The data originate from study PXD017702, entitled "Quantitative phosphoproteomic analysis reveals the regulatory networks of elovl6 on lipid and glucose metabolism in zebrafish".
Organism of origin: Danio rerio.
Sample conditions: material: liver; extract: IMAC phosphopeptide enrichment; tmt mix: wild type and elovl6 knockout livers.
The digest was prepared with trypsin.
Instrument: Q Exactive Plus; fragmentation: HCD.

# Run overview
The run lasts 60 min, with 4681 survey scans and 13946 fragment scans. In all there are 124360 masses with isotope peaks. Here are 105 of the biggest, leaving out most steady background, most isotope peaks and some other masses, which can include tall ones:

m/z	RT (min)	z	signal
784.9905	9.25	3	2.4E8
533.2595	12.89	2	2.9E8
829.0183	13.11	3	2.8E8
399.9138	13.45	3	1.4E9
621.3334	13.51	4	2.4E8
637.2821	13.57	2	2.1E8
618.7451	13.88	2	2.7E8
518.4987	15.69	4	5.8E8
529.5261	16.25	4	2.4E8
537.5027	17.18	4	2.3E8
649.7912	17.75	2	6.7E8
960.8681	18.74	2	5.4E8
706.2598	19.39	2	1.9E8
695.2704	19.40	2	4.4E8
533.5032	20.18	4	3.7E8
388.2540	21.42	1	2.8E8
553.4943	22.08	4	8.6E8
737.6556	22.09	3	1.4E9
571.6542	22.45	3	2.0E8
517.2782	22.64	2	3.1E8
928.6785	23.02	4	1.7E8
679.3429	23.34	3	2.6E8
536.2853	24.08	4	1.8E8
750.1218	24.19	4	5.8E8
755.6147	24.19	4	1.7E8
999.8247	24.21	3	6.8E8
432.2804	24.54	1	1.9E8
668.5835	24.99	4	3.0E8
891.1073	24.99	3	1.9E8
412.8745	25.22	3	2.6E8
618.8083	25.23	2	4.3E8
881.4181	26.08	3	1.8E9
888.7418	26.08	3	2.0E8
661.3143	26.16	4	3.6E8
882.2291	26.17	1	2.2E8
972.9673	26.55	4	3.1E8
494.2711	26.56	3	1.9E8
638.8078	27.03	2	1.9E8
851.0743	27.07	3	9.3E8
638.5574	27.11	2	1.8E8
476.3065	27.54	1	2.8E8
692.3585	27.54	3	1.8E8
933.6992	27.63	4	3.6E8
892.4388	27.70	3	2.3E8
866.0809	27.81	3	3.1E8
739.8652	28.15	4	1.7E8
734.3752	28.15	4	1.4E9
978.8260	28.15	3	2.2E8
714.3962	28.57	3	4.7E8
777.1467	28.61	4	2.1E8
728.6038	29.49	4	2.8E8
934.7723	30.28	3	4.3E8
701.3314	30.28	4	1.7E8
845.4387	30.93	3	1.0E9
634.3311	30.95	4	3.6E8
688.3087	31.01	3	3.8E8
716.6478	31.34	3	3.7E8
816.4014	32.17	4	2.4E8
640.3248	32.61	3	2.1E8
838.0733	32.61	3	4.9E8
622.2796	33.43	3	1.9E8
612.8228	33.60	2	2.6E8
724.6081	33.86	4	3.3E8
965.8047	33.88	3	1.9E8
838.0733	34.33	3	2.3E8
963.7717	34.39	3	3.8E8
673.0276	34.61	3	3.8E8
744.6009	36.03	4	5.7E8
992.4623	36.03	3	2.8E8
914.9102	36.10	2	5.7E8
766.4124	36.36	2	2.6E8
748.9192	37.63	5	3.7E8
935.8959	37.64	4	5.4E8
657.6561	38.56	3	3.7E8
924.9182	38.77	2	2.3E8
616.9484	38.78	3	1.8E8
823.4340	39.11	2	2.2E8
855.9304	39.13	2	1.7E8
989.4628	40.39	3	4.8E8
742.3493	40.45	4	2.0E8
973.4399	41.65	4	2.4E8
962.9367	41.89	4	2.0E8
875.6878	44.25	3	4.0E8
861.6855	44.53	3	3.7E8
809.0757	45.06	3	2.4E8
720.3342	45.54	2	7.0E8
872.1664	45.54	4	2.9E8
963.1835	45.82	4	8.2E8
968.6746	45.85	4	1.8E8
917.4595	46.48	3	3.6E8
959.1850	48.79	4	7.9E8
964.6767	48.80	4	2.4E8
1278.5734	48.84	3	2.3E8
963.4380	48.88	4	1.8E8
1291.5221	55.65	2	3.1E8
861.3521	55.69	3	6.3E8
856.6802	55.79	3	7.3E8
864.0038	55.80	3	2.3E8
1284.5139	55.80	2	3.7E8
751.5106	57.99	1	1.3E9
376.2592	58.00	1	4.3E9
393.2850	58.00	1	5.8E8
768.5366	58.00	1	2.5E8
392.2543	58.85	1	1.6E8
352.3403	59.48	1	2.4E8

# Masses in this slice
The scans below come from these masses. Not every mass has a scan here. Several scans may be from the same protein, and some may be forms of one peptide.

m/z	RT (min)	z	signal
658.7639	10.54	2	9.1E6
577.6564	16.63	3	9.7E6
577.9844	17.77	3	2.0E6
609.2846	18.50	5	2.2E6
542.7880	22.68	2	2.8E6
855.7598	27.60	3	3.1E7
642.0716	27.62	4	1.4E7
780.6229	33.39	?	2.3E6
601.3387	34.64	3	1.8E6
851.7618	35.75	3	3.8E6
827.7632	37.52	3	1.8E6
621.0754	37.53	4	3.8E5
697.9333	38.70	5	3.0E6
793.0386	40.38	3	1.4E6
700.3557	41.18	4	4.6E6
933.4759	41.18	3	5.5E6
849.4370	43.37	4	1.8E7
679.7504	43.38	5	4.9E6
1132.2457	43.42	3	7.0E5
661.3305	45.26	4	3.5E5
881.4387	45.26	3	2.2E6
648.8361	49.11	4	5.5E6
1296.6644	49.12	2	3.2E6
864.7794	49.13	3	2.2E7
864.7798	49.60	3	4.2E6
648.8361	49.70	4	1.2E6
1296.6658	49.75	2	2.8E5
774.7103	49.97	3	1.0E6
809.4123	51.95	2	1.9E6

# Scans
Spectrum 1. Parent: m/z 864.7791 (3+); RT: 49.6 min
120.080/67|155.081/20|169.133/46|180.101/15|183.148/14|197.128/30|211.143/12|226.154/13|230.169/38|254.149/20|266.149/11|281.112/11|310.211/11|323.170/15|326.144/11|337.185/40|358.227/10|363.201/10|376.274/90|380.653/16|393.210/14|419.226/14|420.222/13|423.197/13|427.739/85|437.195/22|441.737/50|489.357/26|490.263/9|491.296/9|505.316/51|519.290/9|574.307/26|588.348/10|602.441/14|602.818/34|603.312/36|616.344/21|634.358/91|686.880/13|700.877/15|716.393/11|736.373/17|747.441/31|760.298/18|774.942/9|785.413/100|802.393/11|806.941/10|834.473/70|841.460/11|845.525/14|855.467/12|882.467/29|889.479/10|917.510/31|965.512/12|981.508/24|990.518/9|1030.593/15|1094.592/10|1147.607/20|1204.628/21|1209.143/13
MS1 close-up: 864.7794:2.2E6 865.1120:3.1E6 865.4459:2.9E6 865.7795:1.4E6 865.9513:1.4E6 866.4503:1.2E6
Assigned peaks: [(376.274, "y1+"), (505.316, "y2+"), (634.358, "y3+"), (747.441, "y4+"), (834.473, "y5+"), (981.508, "y6+"), (1094.592, "y7+"), (806.941, "y13++"), (855.467, "y14++"), (358.227, "b1+"), (603.312, "b3+"), (716.393, "b4+"), (616.344, "y3-H2O+"), (917.510, "y6-CH4SO+"), (1030.593, "y7-CH4SO+"), (700.877, "y11-H2O++"), (774.942, "y13-CH4SO++"), (785.413, "b5-H3PO4+"), (882.467, "b6-H3PO4+"), (1147.607, "b9-H3PO4+"), (1204.628, "b10-H3PO4+"), (155.081, "int(GP)"), (169.133, "int(PV-CO)"), (197.128, "int(PV)"), (254.149, "int(GPV)"), (266.149, "int(PPA)"), (310.211, "int(PVI)"), (323.170, "int(PPAG)"), (363.201, "int(PPPA)"), (420.222, "int(PPPAG)"), (519.290, "int(PPAGPV)"), (230.169, "tag ion")]
Potential peptides:
#1 (tmt)-QMNLS(ph)PPPAGPVIM(ox)SIEEK(tmt), probability 0.99

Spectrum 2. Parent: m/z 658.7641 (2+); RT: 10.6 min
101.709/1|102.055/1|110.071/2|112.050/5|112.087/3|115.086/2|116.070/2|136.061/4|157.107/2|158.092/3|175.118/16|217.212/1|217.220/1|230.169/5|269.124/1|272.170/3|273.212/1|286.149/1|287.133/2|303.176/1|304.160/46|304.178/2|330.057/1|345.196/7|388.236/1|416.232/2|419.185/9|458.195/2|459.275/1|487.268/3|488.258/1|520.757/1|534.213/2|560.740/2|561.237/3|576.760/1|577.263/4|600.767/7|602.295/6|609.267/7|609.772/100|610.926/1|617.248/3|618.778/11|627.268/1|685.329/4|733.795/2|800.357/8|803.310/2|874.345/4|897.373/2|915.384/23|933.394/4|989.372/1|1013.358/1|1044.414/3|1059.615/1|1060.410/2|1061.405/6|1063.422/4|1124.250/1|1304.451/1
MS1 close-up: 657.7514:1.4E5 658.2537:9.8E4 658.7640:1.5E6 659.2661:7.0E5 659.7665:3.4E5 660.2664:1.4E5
Assigned peaks: [(175.118, "y1+"), (304.160, "y2+"), (419.185, "y3+"), (534.213, "y4+"), (345.196, "b1+"), (416.232, "b2+"), (487.268, "b3+"), (602.295, "b4+"), (1013.358, "b7+"), (157.107, "y1-H2O+"), (158.092, "y1-NH3+"), (286.149, "y2-H2O+"), (287.133, "y2-NH3+"), (617.248, "y5-H3PO4+"), (803.310, "y7-H3PO4+"), (874.345, "y8-H3PO4+"), (685.329, "b5-H3PO4+"), (800.357, "b6-H3PO4+"), (915.384, "b7-H3PO4+"), (388.236, "a2+"), (459.275, "a3+"), (609.772, "precursor-H3PO4++"), (102.055, "imm. E"), (112.087, "imm. R-NH3"), (230.169, "tag ion")]
Potential peptides:
#1 (tmt)-DAADT(ph)DDER, probability 0.99

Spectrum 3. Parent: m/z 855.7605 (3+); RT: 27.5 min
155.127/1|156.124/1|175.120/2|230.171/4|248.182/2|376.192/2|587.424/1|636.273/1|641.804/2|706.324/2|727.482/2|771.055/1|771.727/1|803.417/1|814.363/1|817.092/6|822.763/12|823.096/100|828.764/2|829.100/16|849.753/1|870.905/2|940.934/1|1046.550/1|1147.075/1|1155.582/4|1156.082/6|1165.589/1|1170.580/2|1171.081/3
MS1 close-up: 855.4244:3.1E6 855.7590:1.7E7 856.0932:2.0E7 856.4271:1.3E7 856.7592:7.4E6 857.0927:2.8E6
Assigned peaks: [(175.120, "y1+"), (376.192, "y3+"), (636.273, "y5+"), (641.804, "y8++"), (706.324, "y9++"), (814.363, "y11++"), (870.905, "y12++"), (587.424, "b1+"), (940.934, "y14-H3PO4++"), (727.482, "b3-H3PO4+"), (1046.550, "b12-H3PO4++"), (1147.075, "b14-H3PO4++"), (823.096, "precursor-H3PO4+++"), (849.753, "precursor-H2O+++"), (230.171, "tag ion")]
Potential peptides:
#1 (tmt)-K(tmt)AS(ph)ISEEK(tmt)C(cam)EMENSR, probability 0.98

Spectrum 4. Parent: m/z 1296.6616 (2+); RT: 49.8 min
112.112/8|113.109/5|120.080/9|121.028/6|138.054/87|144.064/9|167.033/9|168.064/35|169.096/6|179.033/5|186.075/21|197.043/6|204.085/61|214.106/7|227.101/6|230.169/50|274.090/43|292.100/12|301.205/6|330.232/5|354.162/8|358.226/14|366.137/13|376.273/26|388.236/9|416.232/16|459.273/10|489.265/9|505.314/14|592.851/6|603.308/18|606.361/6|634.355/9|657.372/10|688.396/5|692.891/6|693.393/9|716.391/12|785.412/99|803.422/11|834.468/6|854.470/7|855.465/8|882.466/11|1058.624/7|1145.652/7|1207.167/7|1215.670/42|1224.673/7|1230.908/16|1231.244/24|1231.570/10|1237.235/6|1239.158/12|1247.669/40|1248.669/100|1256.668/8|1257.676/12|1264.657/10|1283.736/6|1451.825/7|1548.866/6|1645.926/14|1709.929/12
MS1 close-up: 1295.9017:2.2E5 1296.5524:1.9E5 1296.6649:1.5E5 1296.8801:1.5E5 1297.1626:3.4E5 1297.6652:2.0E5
The same neutral mass as scan 1, at another charge and at about the same time. Recurring here: that scan's b1+, b3+, b4+, y1+, y2+, y3+, y5+ and y14++.
Assigned peaks: [(376.273, "y1+"), (505.314, "y2+"), (634.355, "y3+"), (834.468, "y5+"), (1709.929, "y14+"), (855.465, "y14++"), (358.226, "b1+"), (489.265, "b2+"), (603.308, "b3+"), (716.391, "b4+"), (1283.736, "y10-CH4SO+"), (1451.825, "y12-CH4SO+"), (1548.866, "y13-CH4SO+"), (1645.926, "y14-CH4SO+"), (785.412, "b5-H3PO4+"), (882.466, "b6-H3PO4+"), (330.232, "a1+"), (688.396, "a4+"), (1247.669, "precursor-H3PO4++"), (1264.657, "precursor-CH4SO++"), (230.169, "tag ion")]
Potential peptides:
#1 (tmt)-QMNLS(ph)PPPAGPVIM(ox)SIEEK(tmt), probability 0.99

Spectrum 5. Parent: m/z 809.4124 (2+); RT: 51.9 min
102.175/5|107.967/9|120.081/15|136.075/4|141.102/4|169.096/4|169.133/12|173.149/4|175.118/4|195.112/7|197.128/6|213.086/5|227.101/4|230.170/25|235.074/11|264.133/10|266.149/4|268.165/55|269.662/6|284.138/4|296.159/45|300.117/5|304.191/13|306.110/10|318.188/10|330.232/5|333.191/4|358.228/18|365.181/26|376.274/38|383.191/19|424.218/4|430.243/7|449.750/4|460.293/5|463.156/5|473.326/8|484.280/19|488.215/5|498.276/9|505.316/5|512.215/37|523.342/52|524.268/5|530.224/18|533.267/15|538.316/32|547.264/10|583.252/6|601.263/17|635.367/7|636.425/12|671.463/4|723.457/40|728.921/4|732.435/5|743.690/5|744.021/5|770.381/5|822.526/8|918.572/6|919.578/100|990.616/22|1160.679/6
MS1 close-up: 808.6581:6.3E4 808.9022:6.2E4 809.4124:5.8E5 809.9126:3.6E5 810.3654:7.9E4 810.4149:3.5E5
Assigned peaks: [(376.274, "y1+"), (523.342, "y2+"), (636.425, "y3+"), (723.457, "y4+"), (822.526, "y5+"), (919.578, "y6+"), (460.293, "y6++"), (990.616, "y7+"), (1160.679, "y9-CH4SO+"), (296.159, "b3-H3PO4+"), (383.191, "b4-H3PO4+"), (463.156, "b4-H2O+"), (530.224, "b5-H3PO4+"), (601.263, "b6-H3PO4+"), (141.102, "int(AP-CO)"), (169.096, "int(AP)"), (169.133, "int(PV-CO)"), (197.128, "int(PV)"), (235.074, "int(SM(ox))"), (268.165, "int(APV)"), (306.110, "int(SM(ox)A)"), (120.081, "imm. F"), (230.170, "tag ion")]
Potential peptides:
#1 (ac)-AS(ph)LSM(ox)APVSIFK(tmt), probability 0.95

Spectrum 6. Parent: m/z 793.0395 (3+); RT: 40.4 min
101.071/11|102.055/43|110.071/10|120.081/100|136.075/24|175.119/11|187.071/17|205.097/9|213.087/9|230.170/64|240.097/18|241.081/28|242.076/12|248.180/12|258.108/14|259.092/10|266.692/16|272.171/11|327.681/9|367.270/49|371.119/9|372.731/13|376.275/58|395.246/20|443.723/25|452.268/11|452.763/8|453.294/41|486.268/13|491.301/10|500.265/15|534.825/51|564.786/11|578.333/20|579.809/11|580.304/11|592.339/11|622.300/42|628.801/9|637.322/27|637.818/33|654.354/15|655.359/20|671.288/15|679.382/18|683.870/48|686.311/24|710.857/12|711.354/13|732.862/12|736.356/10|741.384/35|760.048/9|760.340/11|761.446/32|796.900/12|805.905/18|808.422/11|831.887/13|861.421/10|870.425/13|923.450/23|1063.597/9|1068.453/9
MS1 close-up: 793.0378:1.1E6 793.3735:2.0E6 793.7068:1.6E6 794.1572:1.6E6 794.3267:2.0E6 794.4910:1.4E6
Assigned peaks: [(376.275, "y1+"), (491.301, "y2+"), (578.333, "y3+"), (679.382, "y4+"), (808.422, "y5+"), (923.450, "y6+"), (654.354, "b3+"), (327.681, "b3++"), (671.288, "b8++"), (443.723, "b5-H3PO4++"), (500.265, "b6-H3PO4++"), (564.786, "b7-H3PO4++"), (622.300, "b8-H3PO4++"), (736.356, "b10-H3PO4++"), (102.055, "imm. E"), (110.071, "imm. H"), (136.075, "imm. Y"), (230.170, "tag ion")]
Potential peptides:
#1 (tmt)-WTHYS(ph)LEDIDETSDK(tmt), probability 0.99

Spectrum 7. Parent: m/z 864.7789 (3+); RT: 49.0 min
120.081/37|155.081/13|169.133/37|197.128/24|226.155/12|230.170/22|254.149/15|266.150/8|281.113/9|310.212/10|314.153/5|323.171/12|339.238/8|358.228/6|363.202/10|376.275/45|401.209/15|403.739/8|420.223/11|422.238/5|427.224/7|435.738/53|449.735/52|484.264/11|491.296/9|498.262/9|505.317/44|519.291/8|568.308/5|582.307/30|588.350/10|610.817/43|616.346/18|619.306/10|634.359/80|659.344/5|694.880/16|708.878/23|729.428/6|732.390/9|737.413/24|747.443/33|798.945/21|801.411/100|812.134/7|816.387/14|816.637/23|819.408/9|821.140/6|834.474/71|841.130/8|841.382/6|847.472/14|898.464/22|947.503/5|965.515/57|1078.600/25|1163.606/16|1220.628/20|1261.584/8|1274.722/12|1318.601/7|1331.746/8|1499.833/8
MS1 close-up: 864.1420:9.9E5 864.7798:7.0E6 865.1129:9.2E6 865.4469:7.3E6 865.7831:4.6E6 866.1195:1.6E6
The same precursor as scan 1. A modification may sit on another residue here, which would move the fragments between the two sites. Shared peaks include scan 1's b1+, y1+, y2+, y3+, y4+ and y5+.
Assigned peaks: [(376.275, "y1+"), (505.317, "y2+"), (634.359, "y3+"), (747.443, "y4+"), (834.474, "y5+"), (965.515, "y6+"), (1078.600, "y7+"), (1274.722, "y9+"), (1331.746, "y10+"), (1499.833, "y12+"), (798.945, "y13++"), (847.472, "y14++"), (358.228, "b1+"), (619.306, "b3+"), (732.390, "b4+"), (1261.584, "b9+"), (1318.601, "b10+"), (616.346, "y3-H2O+"), (729.428, "y4-H2O+"), (947.503, "y6-H2O+"), (801.411, "b5-H3PO4+"), (898.464, "b6-H3PO4+"), (1163.606, "b9-H3PO4+"), (1220.628, "b10-H3PO4+"), (155.081, "int(GP)"), (169.133, "int(PV-CO)"), (197.128, "int(PV)"), (254.149, "int(GPV)"), (266.150, "int(PPA)"), (310.212, "int(PVI)"), (323.171, "int(PPAG)"), (363.202, "int(PPPA)"), (420.223, "int(PPPAG)"), (422.238, "int(PAGPV)"), (519.291, "int(PPAGPV)"), (230.170, "tag ion")]
Potential peptides:
#1 (tmt)-QM(ox)NLS(ph)PPPAGPVIMSIEEK(tmt), probability 0.99

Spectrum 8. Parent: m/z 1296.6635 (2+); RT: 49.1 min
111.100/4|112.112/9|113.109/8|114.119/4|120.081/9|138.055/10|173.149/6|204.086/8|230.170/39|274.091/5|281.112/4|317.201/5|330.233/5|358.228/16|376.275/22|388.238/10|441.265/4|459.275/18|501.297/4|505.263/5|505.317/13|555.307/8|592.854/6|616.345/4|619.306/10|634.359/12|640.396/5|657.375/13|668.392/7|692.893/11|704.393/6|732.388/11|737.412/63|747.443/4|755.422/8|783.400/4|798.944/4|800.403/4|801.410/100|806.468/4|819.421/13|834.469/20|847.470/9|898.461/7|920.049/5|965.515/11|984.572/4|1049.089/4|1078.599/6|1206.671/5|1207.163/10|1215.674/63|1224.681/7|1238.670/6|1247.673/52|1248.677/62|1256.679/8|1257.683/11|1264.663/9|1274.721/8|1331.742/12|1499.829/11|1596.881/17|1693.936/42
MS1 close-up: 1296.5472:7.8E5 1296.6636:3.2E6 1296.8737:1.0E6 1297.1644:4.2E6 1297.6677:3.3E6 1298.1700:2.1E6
Same neutral mass as scan 7, in a different charge state and at about the same time. The peaks in common include scan 7's y5+, y6+, y7+, y9+, y10+, y12+, y13++ and y14++.
Assigned peaks: [(376.275, "y1+"), (505.317, "y2+"), (634.359, "y3+"), (747.443, "y4+"), (834.469, "y5+"), (965.515, "y6+"), (1078.599, "y7+"), (1274.721, "y9+"), (1331.742, "y10+"), (1499.829, "y12+"), (1596.881, "y13+"), (798.944, "y13++"), (1693.936, "y14+"), (847.470, "y14++"), (358.228, "b1+"), (505.263, "b2+"), (619.306, "b3+"), (732.388, "b4+"), (616.345, "y3-H2O+"), (1257.683, "y9-NH3+"), (657.375, "y10-H2O++"), (692.893, "y11-H2O++"), (441.265, "b2-CH4SO+"), (555.307, "b3-CH4SO+"), (668.392, "b4-CH4SO+"), (801.410, "b5-H3PO4+"), (898.461, "b6-H3PO4+"), (330.233, "a1+"), (704.393, "a4+"), (1247.673, "precursor-H3PO4++"), (1264.663, "precursor-CH4SO++"), (230.170, "tag ion")]
Potential peptides:
#1 (tmt)-QM(ox)NLS(ph)PPPAGPVIMSIEEK(tmt), probability 0.99

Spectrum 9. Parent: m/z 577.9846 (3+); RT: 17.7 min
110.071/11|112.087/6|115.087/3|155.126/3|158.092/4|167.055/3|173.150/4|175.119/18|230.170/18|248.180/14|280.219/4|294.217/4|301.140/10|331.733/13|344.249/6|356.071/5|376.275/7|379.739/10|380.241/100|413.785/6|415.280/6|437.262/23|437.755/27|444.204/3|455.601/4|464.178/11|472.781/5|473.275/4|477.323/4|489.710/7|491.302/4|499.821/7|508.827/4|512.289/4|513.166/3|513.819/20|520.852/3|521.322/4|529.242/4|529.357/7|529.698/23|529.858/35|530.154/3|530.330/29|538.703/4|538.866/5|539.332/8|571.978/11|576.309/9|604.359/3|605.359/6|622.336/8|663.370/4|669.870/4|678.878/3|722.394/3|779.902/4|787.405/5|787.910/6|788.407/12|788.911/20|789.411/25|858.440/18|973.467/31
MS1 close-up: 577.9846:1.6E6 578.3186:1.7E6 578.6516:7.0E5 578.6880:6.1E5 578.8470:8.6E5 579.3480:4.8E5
Assigned peaks: [(175.119, "y1+"), (576.309, "y5+"), (787.405, "y7+"), (858.440, "y8+"), (973.467, "y9+"), (294.217, "b1++"), (380.241, "b3++"), (437.755, "b4++"), (473.275, "b5++"), (622.336, "b8++"), (678.878, "b9++"), (722.394, "b10++"), (158.092, "y1-NH3+"), (669.870, "b9-H2O++"), (571.978, "precursor-H2O+++"), (112.087, "imm. R-NH3"), (230.170, "tag ion")]
Potential peptides:
#1 (tmt)-K(tmt)GN(deam)DAPNSLSNR, probability 0.99

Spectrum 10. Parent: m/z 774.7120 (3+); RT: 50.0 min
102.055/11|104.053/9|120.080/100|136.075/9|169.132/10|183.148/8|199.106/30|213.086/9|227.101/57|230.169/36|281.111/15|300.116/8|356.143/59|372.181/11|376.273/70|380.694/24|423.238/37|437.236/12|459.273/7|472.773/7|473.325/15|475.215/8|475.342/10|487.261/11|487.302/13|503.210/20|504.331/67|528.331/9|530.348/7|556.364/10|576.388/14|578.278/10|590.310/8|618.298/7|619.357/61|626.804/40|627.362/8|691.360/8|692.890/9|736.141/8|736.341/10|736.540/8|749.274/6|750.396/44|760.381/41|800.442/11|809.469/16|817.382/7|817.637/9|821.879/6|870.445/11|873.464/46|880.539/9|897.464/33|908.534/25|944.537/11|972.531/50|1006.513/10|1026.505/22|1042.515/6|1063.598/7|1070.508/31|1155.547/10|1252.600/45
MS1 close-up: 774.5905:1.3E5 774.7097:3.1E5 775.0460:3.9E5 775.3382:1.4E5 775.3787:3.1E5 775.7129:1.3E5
Assigned peaks: [(376.273, "y1+"), (504.331, "y2+"), (619.357, "y3+"), (750.396, "y4+"), (897.464, "y5+"), (1026.505, "y6+"), (1155.547, "y7+"), (1252.600, "y8+"), (626.804, "y8++"), (578.278, "b3+"), (691.360, "b4+"), (1070.508, "b7+"), (487.302, "y2-NH3+"), (627.362, "b4-CH4SO+"), (760.381, "b5-H3PO4+"), (873.464, "b6-H3PO4+"), (972.531, "b7-H3PO4+"), (1006.513, "b7-CH4SO+"), (1042.515, "a7+"), (199.106, "int(PE-CO)"), (227.101, "int(PE)"), (356.143, "int(PEE)"), (503.210, "int(PEEF)"), (749.274, "int(PEEFMD)"), (102.055, "imm. E"), (104.053, "imm. M"), (120.080, "imm. F"), (230.169, "tag ion")]
Potential peptides:
#1 (tmt)-M(ox)SNLS(ph)LVPEEFMDQK(tmt), probability 0.99

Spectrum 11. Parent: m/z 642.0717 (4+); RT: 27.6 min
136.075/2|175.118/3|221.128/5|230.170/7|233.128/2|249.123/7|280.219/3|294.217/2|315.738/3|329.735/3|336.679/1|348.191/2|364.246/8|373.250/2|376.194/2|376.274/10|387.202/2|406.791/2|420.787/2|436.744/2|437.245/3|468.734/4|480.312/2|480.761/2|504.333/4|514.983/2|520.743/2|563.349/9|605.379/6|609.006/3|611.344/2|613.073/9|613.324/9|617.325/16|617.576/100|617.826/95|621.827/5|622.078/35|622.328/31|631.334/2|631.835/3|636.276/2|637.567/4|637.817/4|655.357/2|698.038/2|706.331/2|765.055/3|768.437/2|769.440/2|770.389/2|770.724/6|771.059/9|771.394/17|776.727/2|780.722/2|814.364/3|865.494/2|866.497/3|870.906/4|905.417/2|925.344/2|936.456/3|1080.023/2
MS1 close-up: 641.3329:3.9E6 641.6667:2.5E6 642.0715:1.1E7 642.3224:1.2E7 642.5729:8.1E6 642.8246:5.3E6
Same neutral mass as scan 3, in a different charge state and at about the same time. Shared peaks include that scan's y1+, y3+, y5+, y9++, y11++ and y12++.
Assigned peaks: [(175.118, "y1+"), (376.194, "y3+"), (636.276, "y5+"), (925.344, "y7+"), (706.331, "y9++"), (814.364, "y11++"), (870.906, "y12++"), (294.217, "b1++"), (329.735, "b2++"), (905.417, "y13-H3PO4++"), (364.246, "b3-H3PO4++"), (420.787, "b4-H3PO4++"), (617.576, "precursor-H3PO4++++"), (637.567, "precursor-H2O++++"), (637.817, "precursor-NH3++++"), (230.170, "tag ion"), (617.826, "precursor-H3PO4++++ 13C")]
Potential peptides:
#1 (tmt)-K(tmt)AS(ph)ISEEK(tmt)C(cam)EMENSR, probability 0.99

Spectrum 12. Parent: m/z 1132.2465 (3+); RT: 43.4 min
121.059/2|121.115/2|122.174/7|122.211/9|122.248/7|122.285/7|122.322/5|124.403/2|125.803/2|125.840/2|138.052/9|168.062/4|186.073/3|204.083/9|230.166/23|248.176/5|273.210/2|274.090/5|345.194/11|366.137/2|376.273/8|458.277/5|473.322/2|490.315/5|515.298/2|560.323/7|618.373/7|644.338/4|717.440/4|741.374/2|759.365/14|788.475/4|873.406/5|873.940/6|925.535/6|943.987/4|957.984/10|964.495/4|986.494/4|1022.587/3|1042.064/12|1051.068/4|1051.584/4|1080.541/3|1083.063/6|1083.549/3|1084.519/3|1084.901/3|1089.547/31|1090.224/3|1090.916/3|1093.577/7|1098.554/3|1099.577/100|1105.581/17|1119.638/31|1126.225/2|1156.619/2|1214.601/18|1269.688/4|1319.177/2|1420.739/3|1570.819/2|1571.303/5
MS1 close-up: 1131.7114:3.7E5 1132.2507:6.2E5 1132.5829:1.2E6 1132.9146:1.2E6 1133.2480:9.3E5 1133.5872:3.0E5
Assigned peaks: [(376.273, "y1+"), (490.315, "y2+"), (618.373, "y3+"), (717.440, "y4+"), (788.475, "y5+"), (925.535, "y6+"), (1022.587, "y7+"), (1119.638, "y8+"), (560.323, "y8++"), (345.194, "b1+"), (458.277, "b2+"), (515.298, "b3+"), (644.338, "b4+"), (759.365, "b5+"), (873.406, "b6+"), (986.494, "b7+"), (1099.577, "b8+"), (1214.601, "b9+"), (873.940, "b14++"), (957.984, "b16++"), (1042.064, "y18-H3PO4++"), (1269.688, "y22-H3PO4++"), (1089.547, "b19-H3PO4++"), (1126.225, "precursor-H2O+++"), (230.166, "tag ion")]
Potential peptides:
#1 (tmt)-DLGEDNILDGTFARPAPPS(ph)PPHAVQNK(tmt), probability 0.99

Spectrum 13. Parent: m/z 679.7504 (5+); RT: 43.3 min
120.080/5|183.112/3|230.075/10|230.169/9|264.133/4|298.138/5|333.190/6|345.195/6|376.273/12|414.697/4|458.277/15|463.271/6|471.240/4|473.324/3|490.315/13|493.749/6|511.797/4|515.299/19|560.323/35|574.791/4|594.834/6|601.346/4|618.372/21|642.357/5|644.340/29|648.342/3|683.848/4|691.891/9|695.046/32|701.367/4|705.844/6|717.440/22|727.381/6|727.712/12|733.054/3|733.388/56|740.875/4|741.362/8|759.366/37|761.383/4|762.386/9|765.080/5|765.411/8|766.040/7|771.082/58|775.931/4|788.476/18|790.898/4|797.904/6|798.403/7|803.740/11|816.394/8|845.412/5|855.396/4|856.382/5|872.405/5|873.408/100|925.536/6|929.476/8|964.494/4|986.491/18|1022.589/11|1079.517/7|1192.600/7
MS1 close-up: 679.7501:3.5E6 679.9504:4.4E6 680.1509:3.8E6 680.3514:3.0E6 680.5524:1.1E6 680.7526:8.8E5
The same neutral mass as scan 12, in a different charge state and at about the same time. The peaks in common include that scan's y1+, y2+, y3+, y4+, y5+, y6+, y7+ and y8++.
Assigned peaks: [(376.273, "y1+"), (490.315, "y2+"), (618.372, "y3+"), (717.440, "y4+"), (788.476, "y5+"), (925.536, "y6+"), (463.271, "y6++"), (1022.589, "y7+"), (511.797, "y7++"), (560.323, "y8++"), (740.875, "y11++"), (727.712, "y18+++"), (766.040, "y19+++"), (803.740, "y20+++"), (345.195, "b1+"), (458.277, "b2+"), (515.299, "b3+"), (644.340, "b4+"), (759.366, "b5+"), (873.408, "b6+"), (986.491, "b7+"), (601.346, "y3-NH3+"), (594.834, "y9-H3PO4++"), (691.891, "y11-H3PO4++"), (775.931, "y13-H3PO4++"), (929.476, "y15-H2O++"), (741.362, "b5-H2O+"), (855.396, "b6-H2O+"), (856.382, "b6-NH3+"), (845.412, "a6+"), (230.075, "int(DN)"), (120.080, "imm. F"), (230.169, "tag ion")]
Potential peptides:
#1 (tmt)-DLGEDNILDGTFARPAPPS(ph)PPHAVQNK(tmt), probability 0.99

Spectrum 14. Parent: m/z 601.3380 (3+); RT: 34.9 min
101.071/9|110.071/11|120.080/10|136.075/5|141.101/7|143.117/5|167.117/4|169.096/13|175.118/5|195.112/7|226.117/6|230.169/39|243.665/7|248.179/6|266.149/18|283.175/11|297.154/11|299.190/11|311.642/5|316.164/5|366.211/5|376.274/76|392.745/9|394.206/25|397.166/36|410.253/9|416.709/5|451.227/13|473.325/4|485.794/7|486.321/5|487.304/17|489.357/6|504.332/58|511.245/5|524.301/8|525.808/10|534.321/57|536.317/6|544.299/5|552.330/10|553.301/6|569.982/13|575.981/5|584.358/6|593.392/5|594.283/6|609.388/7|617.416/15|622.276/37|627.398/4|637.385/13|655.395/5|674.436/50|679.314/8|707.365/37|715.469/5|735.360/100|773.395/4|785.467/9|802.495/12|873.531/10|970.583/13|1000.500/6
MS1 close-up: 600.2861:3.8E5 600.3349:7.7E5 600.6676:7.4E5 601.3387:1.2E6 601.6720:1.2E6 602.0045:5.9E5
Assigned peaks: [(376.274, "y1+"), (504.332, "y2+"), (617.416, "y3+"), (674.436, "y4+"), (802.495, "y5+"), (873.531, "y6+"), (970.583, "y7+"), (485.794, "y7++"), (534.321, "y8++"), (397.166, "b1+"), (622.276, "b3+"), (735.360, "b4+"), (1000.500, "b7+"), (486.321, "y2-H2O+"), (487.304, "y2-NH3+"), (785.467, "y5-NH3+"), (525.808, "y8-NH3++"), (524.301, "b3-H3PO4+"), (637.385, "b4-H3PO4+"), (594.283, "a3+"), (707.365, "a4+"), (141.101, "int(PA-CO)"), (167.117, "int(PP-CO)"), (169.096, "int(PA)"), (195.112, "int(PP)"), (226.117, "int(PQ)"), (266.149, "int(PPA)"), (297.154, "int(PAQ)"), (394.206, "int(PPAQ)"), (451.227, "int(PPAQG)"), (101.071, "imm. Q"), (230.169, "tag ion")]
Potential peptides:
#1 (tmt)-S(ph)PQLPPAQGLQK(tmt), probability 0.99

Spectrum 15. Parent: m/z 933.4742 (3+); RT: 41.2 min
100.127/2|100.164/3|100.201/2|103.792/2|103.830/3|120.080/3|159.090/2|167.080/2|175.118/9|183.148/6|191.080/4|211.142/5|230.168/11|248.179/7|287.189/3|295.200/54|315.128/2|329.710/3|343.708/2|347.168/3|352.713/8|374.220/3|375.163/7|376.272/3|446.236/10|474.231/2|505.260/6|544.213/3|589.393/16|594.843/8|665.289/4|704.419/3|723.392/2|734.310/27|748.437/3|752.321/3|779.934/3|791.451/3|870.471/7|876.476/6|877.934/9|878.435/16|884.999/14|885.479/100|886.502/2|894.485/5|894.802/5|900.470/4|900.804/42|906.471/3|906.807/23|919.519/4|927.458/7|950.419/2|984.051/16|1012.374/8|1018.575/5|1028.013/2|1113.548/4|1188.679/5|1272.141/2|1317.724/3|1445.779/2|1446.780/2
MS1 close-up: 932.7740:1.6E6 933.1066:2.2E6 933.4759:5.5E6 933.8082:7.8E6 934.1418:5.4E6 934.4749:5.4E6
Assigned peaks: [(175.118, "y1+"), (589.393, "y3+"), (295.200, "y3++"), (704.419, "y4+"), (352.713, "y4++"), (791.451, "y5+"), (1018.575, "y7+"), (1188.679, "y9+"), (594.843, "y9++"), (1317.724, "y10+"), (1445.779, "y11+"), (723.392, "y11++"), (779.934, "y12++"), (884.999, "y14++"), (984.051, "y16++"), (287.189, "b1+"), (374.220, "b2+"), (505.260, "b3+"), (665.289, "b4+"), (734.310, "b5-H3PO4+"), (1012.374, "b7-H2O+"), (900.804, "precursor-H3PO4+++"), (927.458, "precursor-H2O+++"), (183.148, "int(PL-CO)"), (211.142, "int(PL)"), (315.128, "int(QEG)"), (230.168, "tag ion"), (1446.780, "y11+ 13C")]
Potential peptides:
#1 (tmt)-GSMC(cam)S(ph)PTPLIQEGLVQSN(deam)GK(tmt)R, probability 0.55

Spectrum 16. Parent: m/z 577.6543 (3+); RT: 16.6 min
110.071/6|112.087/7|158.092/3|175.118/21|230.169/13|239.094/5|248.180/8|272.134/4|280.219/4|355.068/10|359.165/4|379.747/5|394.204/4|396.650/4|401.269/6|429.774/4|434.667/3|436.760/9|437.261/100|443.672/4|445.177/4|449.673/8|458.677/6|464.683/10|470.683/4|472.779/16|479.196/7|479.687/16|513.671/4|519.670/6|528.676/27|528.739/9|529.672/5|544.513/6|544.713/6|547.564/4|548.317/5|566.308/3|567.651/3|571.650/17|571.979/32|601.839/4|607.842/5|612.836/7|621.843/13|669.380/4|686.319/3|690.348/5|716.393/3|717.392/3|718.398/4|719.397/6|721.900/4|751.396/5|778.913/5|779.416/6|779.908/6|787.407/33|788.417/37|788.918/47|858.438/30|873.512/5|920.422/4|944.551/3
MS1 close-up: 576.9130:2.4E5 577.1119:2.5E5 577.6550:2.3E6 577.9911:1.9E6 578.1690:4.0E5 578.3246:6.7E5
Compared with scan 9, the neutral mass is about 0.99 Da lighter. Recurring here: scan 9's y1+, y7+ and y8+. Moved by the same mass, divided by the ion's charge: scan 9's b3++ to 379.747, b4++ to 437.261, b5++ to 472.779, b8++ to 621.843, b10++ to 721.900.
Assigned peaks: [(175.118, "y1+"), (690.348, "y6+"), (787.407, "y7+"), (394.204, "y7++"), (858.438, "y8+"), (379.747, "b3++"), (873.512, "b4+"), (437.261, "b4++"), (944.551, "b5+"), (472.779, "b5++"), (621.843, "b8++"), (721.900, "b10++"), (158.092, "y1-NH3+"), (272.134, "y2-NH3+"), (359.165, "y3-NH3+"), (612.836, "b8-H2O++"), (669.380, "b9-H2O++"), (571.650, "precursor-H2O+++"), (571.979, "precursor-NH3+++"), (112.087, "imm. R-NH3"), (230.169, "tag ion")]
Potential peptides:
#1 (tmt)-K(tmt)GNDAPNSLSNR, probability 0.99

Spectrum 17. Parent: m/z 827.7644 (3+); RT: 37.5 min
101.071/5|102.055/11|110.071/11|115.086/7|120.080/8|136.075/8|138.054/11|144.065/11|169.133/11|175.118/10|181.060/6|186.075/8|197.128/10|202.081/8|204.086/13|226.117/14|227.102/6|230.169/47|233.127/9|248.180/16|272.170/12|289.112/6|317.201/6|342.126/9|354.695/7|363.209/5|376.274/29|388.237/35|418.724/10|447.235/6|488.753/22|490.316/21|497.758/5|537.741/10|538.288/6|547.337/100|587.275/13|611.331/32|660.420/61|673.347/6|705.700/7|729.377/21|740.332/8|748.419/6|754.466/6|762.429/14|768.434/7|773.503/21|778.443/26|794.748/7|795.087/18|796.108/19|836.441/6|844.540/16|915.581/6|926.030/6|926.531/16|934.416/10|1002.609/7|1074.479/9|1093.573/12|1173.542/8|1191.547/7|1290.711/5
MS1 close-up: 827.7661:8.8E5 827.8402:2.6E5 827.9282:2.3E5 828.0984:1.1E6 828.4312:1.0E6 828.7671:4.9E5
Assigned peaks: [(376.274, "y1+"), (490.316, "y2+"), (547.337, "y3+"), (660.420, "y4+"), (773.503, "y5+"), (844.540, "y6+"), (915.581, "y7+"), (1002.609, "y8+"), (1290.711, "y11+"), (317.201, "b1+"), (388.237, "b2+"), (934.416, "b7+"), (1191.547, "b10+"), (611.331, "b5-H3PO4+"), (836.441, "b7-H3PO4+"), (1074.479, "b9-H2O+"), (1093.573, "b10-H3PO4+"), (1173.542, "b10-H2O+"), (202.081, "int(SN)"), (226.117, "int(PQ)"), (289.112, "int(SNS)"), (101.071, "imm. Q"), (230.169, "tag ion")]
Potential peptides:
#1 (tmt)-SAPGS(ph)PQGTVSNSSAAILGNK(tmt), probability 0.99

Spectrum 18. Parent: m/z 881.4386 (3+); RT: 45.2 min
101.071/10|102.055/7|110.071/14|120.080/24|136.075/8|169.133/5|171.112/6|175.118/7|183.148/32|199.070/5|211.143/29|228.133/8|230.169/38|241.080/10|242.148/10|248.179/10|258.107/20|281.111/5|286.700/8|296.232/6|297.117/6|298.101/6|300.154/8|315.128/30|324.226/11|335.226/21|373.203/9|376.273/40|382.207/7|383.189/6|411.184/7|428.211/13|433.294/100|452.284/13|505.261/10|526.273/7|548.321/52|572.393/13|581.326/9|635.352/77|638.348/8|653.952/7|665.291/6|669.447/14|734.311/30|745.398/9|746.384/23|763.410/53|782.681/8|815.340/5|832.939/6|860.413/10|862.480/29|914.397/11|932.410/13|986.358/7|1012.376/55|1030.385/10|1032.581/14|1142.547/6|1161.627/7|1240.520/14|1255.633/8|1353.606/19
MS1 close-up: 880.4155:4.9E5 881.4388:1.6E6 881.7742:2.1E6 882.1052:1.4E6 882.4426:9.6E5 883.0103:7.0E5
Assigned peaks: [(376.273, "y1+"), (433.294, "y2+"), (548.321, "y3+"), (635.352, "y4+"), (763.410, "y5+"), (382.207, "y5++"), (862.480, "y6+"), (1032.581, "y8+"), (1161.627, "y9+"), (505.261, "b3+"), (665.291, "b4+"), (1030.385, "b7+"), (1240.520, "b9+"), (1353.606, "b10+"), (745.398, "y5-H2O+"), (746.384, "y5-NH3+"), (373.203, "y5-H2O++"), (734.311, "b5-H3PO4+"), (932.410, "b7-H3PO4+"), (1012.376, "b7-H2O+"), (1142.547, "b9-H3PO4+"), (1255.633, "b10-H3PO4+"), (171.112, "int(GL)"), (183.148, "int(PL-CO)"), (211.143, "int(PL)"), (228.133, "int(VQ)"), (242.148, "int(IQ)"), (258.107, "int(QE)"), (297.117, "int(QEG-H2O)"), (300.154, "int(EGL)"), (315.128, "int(QEG)"), (324.226, "int(PLI)"), (428.211, "int(IQEG)"), (452.284, "int(PLIQ)"), (581.326, "int(PLIQE)"), (638.348, "int(PLIQEG)"), (101.071, "imm. Q"), (102.055, "imm. E"), (230.169, "tag ion")]
Potential peptides:
#1 (tmt)-GSMC(cam)S(ph)PTPLIQEGLVQSN(deam)GK(tmt), probability 0.90

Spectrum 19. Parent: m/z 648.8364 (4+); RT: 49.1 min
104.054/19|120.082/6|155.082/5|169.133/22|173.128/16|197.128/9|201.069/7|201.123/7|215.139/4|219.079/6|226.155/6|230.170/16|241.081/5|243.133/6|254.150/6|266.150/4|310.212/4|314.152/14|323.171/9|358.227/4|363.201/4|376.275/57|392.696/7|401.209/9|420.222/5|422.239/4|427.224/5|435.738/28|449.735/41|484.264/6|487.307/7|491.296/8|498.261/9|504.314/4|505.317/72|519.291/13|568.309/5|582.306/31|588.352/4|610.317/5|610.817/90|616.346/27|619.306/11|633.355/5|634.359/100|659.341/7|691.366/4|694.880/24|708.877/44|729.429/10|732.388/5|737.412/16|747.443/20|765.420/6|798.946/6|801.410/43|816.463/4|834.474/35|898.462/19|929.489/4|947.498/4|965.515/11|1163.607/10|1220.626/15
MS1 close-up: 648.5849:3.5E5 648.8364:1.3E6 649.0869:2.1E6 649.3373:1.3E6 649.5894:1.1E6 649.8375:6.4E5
Same neutral mass as scan 1, in a different charge state and at about the same time. A modification may sit on another residue here, which would move the fragments between the two sites. Shared peaks include that scan's b1+, y1+, y2+, y3+, y4+ and y5+.
Assigned peaks: [(376.275, "y1+"), (505.317, "y2+"), (634.359, "y3+"), (747.443, "y4+"), (834.474, "y5+"), (965.515, "y6+"), (798.946, "y13++"), (358.227, "b1+"), (619.306, "b3+"), (732.388, "b4+"), (487.307, "y2-H2O+"), (616.346, "y3-H2O+"), (729.429, "y4-H2O+"), (816.463, "y5-H2O+"), (947.498, "y6-H2O+"), (801.410, "b5-H3PO4+"), (898.462, "b6-H3PO4+"), (1163.607, "b9-H3PO4+"), (1220.626, "b10-H3PO4+"), (155.082, "int(GP)"), (169.133, "int(PV-CO)"), (173.128, "int(SI-CO)"), (197.128, "int(PV)"), (201.069, "int(MS-H2O)"), (201.123, "int(SI)"), (215.139, "int(IE-CO)"), (219.079, "int(MS)"), (243.133, "int(IE)"), (254.150, "int(GPV)"), (266.150, "int(PPA)"), (310.212, "int(PVI)"), (323.171, "int(PPAG)"), (363.201, "int(PPPA)"), (420.222, "int(PPPAG)"), (422.239, "int(PAGPV)"), (519.291, "int(PPAGPV)"), (104.054, "imm. M"), (230.170, "tag ion")]
Potential peptides:
#1 (tmt)-QM(ox)NLS(ph)PPPAGPVIMSIEEK(tmt), probability 0.99

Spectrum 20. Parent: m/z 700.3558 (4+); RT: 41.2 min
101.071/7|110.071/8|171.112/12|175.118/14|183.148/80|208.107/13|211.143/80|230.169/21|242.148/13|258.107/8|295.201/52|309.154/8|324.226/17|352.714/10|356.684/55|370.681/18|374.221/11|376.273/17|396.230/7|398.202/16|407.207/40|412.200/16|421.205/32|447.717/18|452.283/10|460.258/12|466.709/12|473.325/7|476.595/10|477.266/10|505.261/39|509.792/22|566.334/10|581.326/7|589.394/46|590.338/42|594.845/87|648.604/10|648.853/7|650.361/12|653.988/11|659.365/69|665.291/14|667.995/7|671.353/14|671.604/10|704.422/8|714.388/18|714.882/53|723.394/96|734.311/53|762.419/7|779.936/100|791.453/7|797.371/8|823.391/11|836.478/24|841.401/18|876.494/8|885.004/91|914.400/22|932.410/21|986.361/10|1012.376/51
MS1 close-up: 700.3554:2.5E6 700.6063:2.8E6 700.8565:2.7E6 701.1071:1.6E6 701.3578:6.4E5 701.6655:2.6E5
Against scan 18, the neutral mass is about 156.10 Da heavier. Recurring here: scan 18's b3+ and b4+. Shifted by that mass, divided by the ion's charge: that scan's y2+ to 589.394 (y3+ here), y3+ to 704.422 (y4+ here), y4+ to 791.453 (y5+ here), y5++ to 460.258 (y6++ here).
Assigned peaks: [(175.118, "y1+"), (589.394, "y3+"), (295.201, "y3++"), (704.422, "y4+"), (352.714, "y4++"), (791.453, "y5+"), (396.230, "y5++"), (460.258, "y6++"), (509.792, "y7++"), (566.334, "y8++"), (594.845, "y9++"), (659.365, "y10++"), (723.394, "y11++"), (779.936, "y12++"), (836.478, "y13++"), (885.004, "y14++"), (590.338, "y14+++"), (374.221, "b2+"), (505.261, "b3+"), (665.291, "b4+"), (650.361, "y10-H2O++"), (714.388, "y11-H2O++"), (714.882, "y11-NH3++"), (876.494, "y14-NH3++"), (734.311, "b5-H3PO4+"), (932.410, "b7-H3PO4+"), (1012.376, "b7-H2O+"), (477.266, "a3+"), (171.112, "int(GL)"), (183.148, "int(PL-CO)"), (211.143, "int(PL)"), (242.148, "int(IQ)"), (258.107, "int(QE)"), (324.226, "int(PLI)"), (452.283, "int(PLIQ)"), (581.326, "int(PLIQE)"), (101.071, "imm. Q"), (230.169, "tag ion")]
Potential peptides:
#1 (tmt)-GSMC(cam)S(ph)PTPLIQEGLVQSN(deam)GK(tmt)R, probability 0.80

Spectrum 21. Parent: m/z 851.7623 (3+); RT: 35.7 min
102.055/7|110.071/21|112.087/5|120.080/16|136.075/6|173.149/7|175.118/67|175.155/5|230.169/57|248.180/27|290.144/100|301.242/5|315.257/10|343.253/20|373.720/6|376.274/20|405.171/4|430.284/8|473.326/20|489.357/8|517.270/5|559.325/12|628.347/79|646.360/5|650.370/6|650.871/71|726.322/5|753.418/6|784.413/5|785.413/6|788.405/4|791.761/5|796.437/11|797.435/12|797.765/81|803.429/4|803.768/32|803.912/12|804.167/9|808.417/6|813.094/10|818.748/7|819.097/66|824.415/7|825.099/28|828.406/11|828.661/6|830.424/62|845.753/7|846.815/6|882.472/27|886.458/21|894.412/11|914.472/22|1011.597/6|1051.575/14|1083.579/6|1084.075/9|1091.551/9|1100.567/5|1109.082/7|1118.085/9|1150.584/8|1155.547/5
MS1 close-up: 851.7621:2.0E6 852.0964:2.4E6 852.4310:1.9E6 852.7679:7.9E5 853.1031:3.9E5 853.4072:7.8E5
Assigned peaks: [(175.118, "y1+"), (290.144, "y2+"), (405.171, "y3+"), (886.458, "y8+"), (650.871, "y10++"), (830.424, "y13++"), (914.472, "y15++"), (343.253, "b1+"), (430.284, "b2+"), (559.325, "b3+"), (726.322, "b4+"), (894.412, "b6+"), (882.472, "y15-CH4SO++"), (628.347, "b4-H3PO4+"), (796.437, "b6-H3PO4+"), (1155.547, "b9-H3PO4+"), (785.413, "b11-H3PO4++"), (1083.579, "b17-H3PO4++"), (315.257, "a1+"), (819.097, "precursor-H3PO4+++"), (845.753, "precursor-H2O+++"), (102.055, "imm. E"), (112.087, "imm. R-NH3"), (230.169, "tag ion"), (1084.075, "b17-H3PO4++ 13C")]
Potential peptides:
#1 (tmt)-LSES(ph)PAPM(ox)DGK(tmt)PSLAIDDR, probability 0.99

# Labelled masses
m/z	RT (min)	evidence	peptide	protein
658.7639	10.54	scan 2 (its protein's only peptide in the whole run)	(tmt)-DAADT(ph)DDER	nmd3 (rests on one peptide)
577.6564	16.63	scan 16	(tmt)-K(tmt)GNDAPNSLSNR	tssc4
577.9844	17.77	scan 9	(tmt)-K(tmt)GN(deam)DAPNSLSNR	tssc4
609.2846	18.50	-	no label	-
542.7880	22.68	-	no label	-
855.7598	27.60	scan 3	(tmt)-K(tmt)AS(ph)ISEEK(tmt)C(cam)EMENSR	eif4g3a
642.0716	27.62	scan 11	(tmt)-K(tmt)AS(ph)ISEEK(tmt)C(cam)EMENSR	eif4g3a
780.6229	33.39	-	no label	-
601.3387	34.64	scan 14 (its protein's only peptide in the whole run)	(tmt)-S(ph)PQLPPAQGLQK(tmt)	kdm6al (rests on one peptide)
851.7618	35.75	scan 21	(tmt)-LSES(ph)PAPM(ox)DGK(tmt)PSLAIDDR	eif4g3a
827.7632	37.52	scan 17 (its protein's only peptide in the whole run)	(tmt)-SAPGS(ph)PQGTVSNSSAAILGNK(tmt)	cgnl1 (rests on one peptide)
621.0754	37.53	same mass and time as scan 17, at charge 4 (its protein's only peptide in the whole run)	(tmt)-SAPGS(ph)PQGTVSNSSAAILGNK(tmt)	cgnl1 (rests on one peptide)
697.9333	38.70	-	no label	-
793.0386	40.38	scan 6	(tmt)-WTHYS(ph)LEDIDETSDK(tmt)	tssc4
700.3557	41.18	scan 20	(tmt)-GSMC(cam)S(ph)PTPLIQEGLVQSN(deam)GK(tmt)R (uncertain)	eif4g3a, if the peptide is right
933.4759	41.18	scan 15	(tmt)-GSMC(cam)S(ph)PTPLIQEGLVQSN(deam)GK(tmt)R (uncertain)	eif4g3a, if the peptide is right
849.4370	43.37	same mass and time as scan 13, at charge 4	(tmt)-DLGEDNILDGTFARPAPPS(ph)PPHAVQNK(tmt)	tssc4
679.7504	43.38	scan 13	(tmt)-DLGEDNILDGTFARPAPPS(ph)PPHAVQNK(tmt)	tssc4
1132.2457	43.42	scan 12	(tmt)-DLGEDNILDGTFARPAPPS(ph)PPHAVQNK(tmt)	tssc4
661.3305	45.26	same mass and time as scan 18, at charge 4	(tmt)-GSMC(cam)S(ph)PTPLIQEGLVQSN(deam)GK(tmt)	eif4g3a
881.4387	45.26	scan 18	(tmt)-GSMC(cam)S(ph)PTPLIQEGLVQSN(deam)GK(tmt)	eif4g3a
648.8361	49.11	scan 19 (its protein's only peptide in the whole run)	(tmt)-QM(ox)NLS(ph)PPPAGPVIMSIEEK(tmt)	pabpn1 (rests on one peptide)
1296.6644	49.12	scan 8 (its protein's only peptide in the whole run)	(tmt)-QM(ox)NLS(ph)PPPAGPVIMSIEEK(tmt)	pabpn1 (rests on one peptide)
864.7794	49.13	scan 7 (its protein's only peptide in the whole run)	(tmt)-QM(ox)NLS(ph)PPPAGPVIMSIEEK(tmt)	pabpn1 (rests on one peptide)
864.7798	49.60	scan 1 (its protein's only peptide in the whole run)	(tmt)-QMNLS(ph)PPPAGPVIM(ox)SIEEK(tmt)	pabpn1 (rests on one peptide)
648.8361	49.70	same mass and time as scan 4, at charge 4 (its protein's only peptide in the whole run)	(tmt)-QMNLS(ph)PPPAGPVIM(ox)SIEEK(tmt)	pabpn1 (rests on one peptide)
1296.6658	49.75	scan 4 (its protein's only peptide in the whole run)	(tmt)-QMNLS(ph)PPPAGPVIM(ox)SIEEK(tmt)	pabpn1 (rests on one peptide)
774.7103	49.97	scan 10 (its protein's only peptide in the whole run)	(tmt)-M(ox)SNLS(ph)LVPEEFMDQK(tmt)	sult2st2 (rests on one peptide)
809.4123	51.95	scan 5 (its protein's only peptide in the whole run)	(ac)-AS(ph)LSM(ox)APVSIFK(tmt)	cct2 (rests on one peptide)

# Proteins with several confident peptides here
- Scans 3, 11, 18 and 21: 3 peptides of Eukaryotic translation initiation factor 4 gamma, 3a (eif4g3a, A0A140LGN9). These scans cover residues 389-407, 728-747 and 1308-1322 of its 1711 residues. Scans 15 and 20 may belong here too.
- Scans 6, 9, 12, 13 and 16: 3 peptides of U5 small nuclear ribonucleoprotein TSSC4 (tssc4, F1Q8E9). These scans cover residues 7-18, 102-128 and 155-169 of its 306 residues.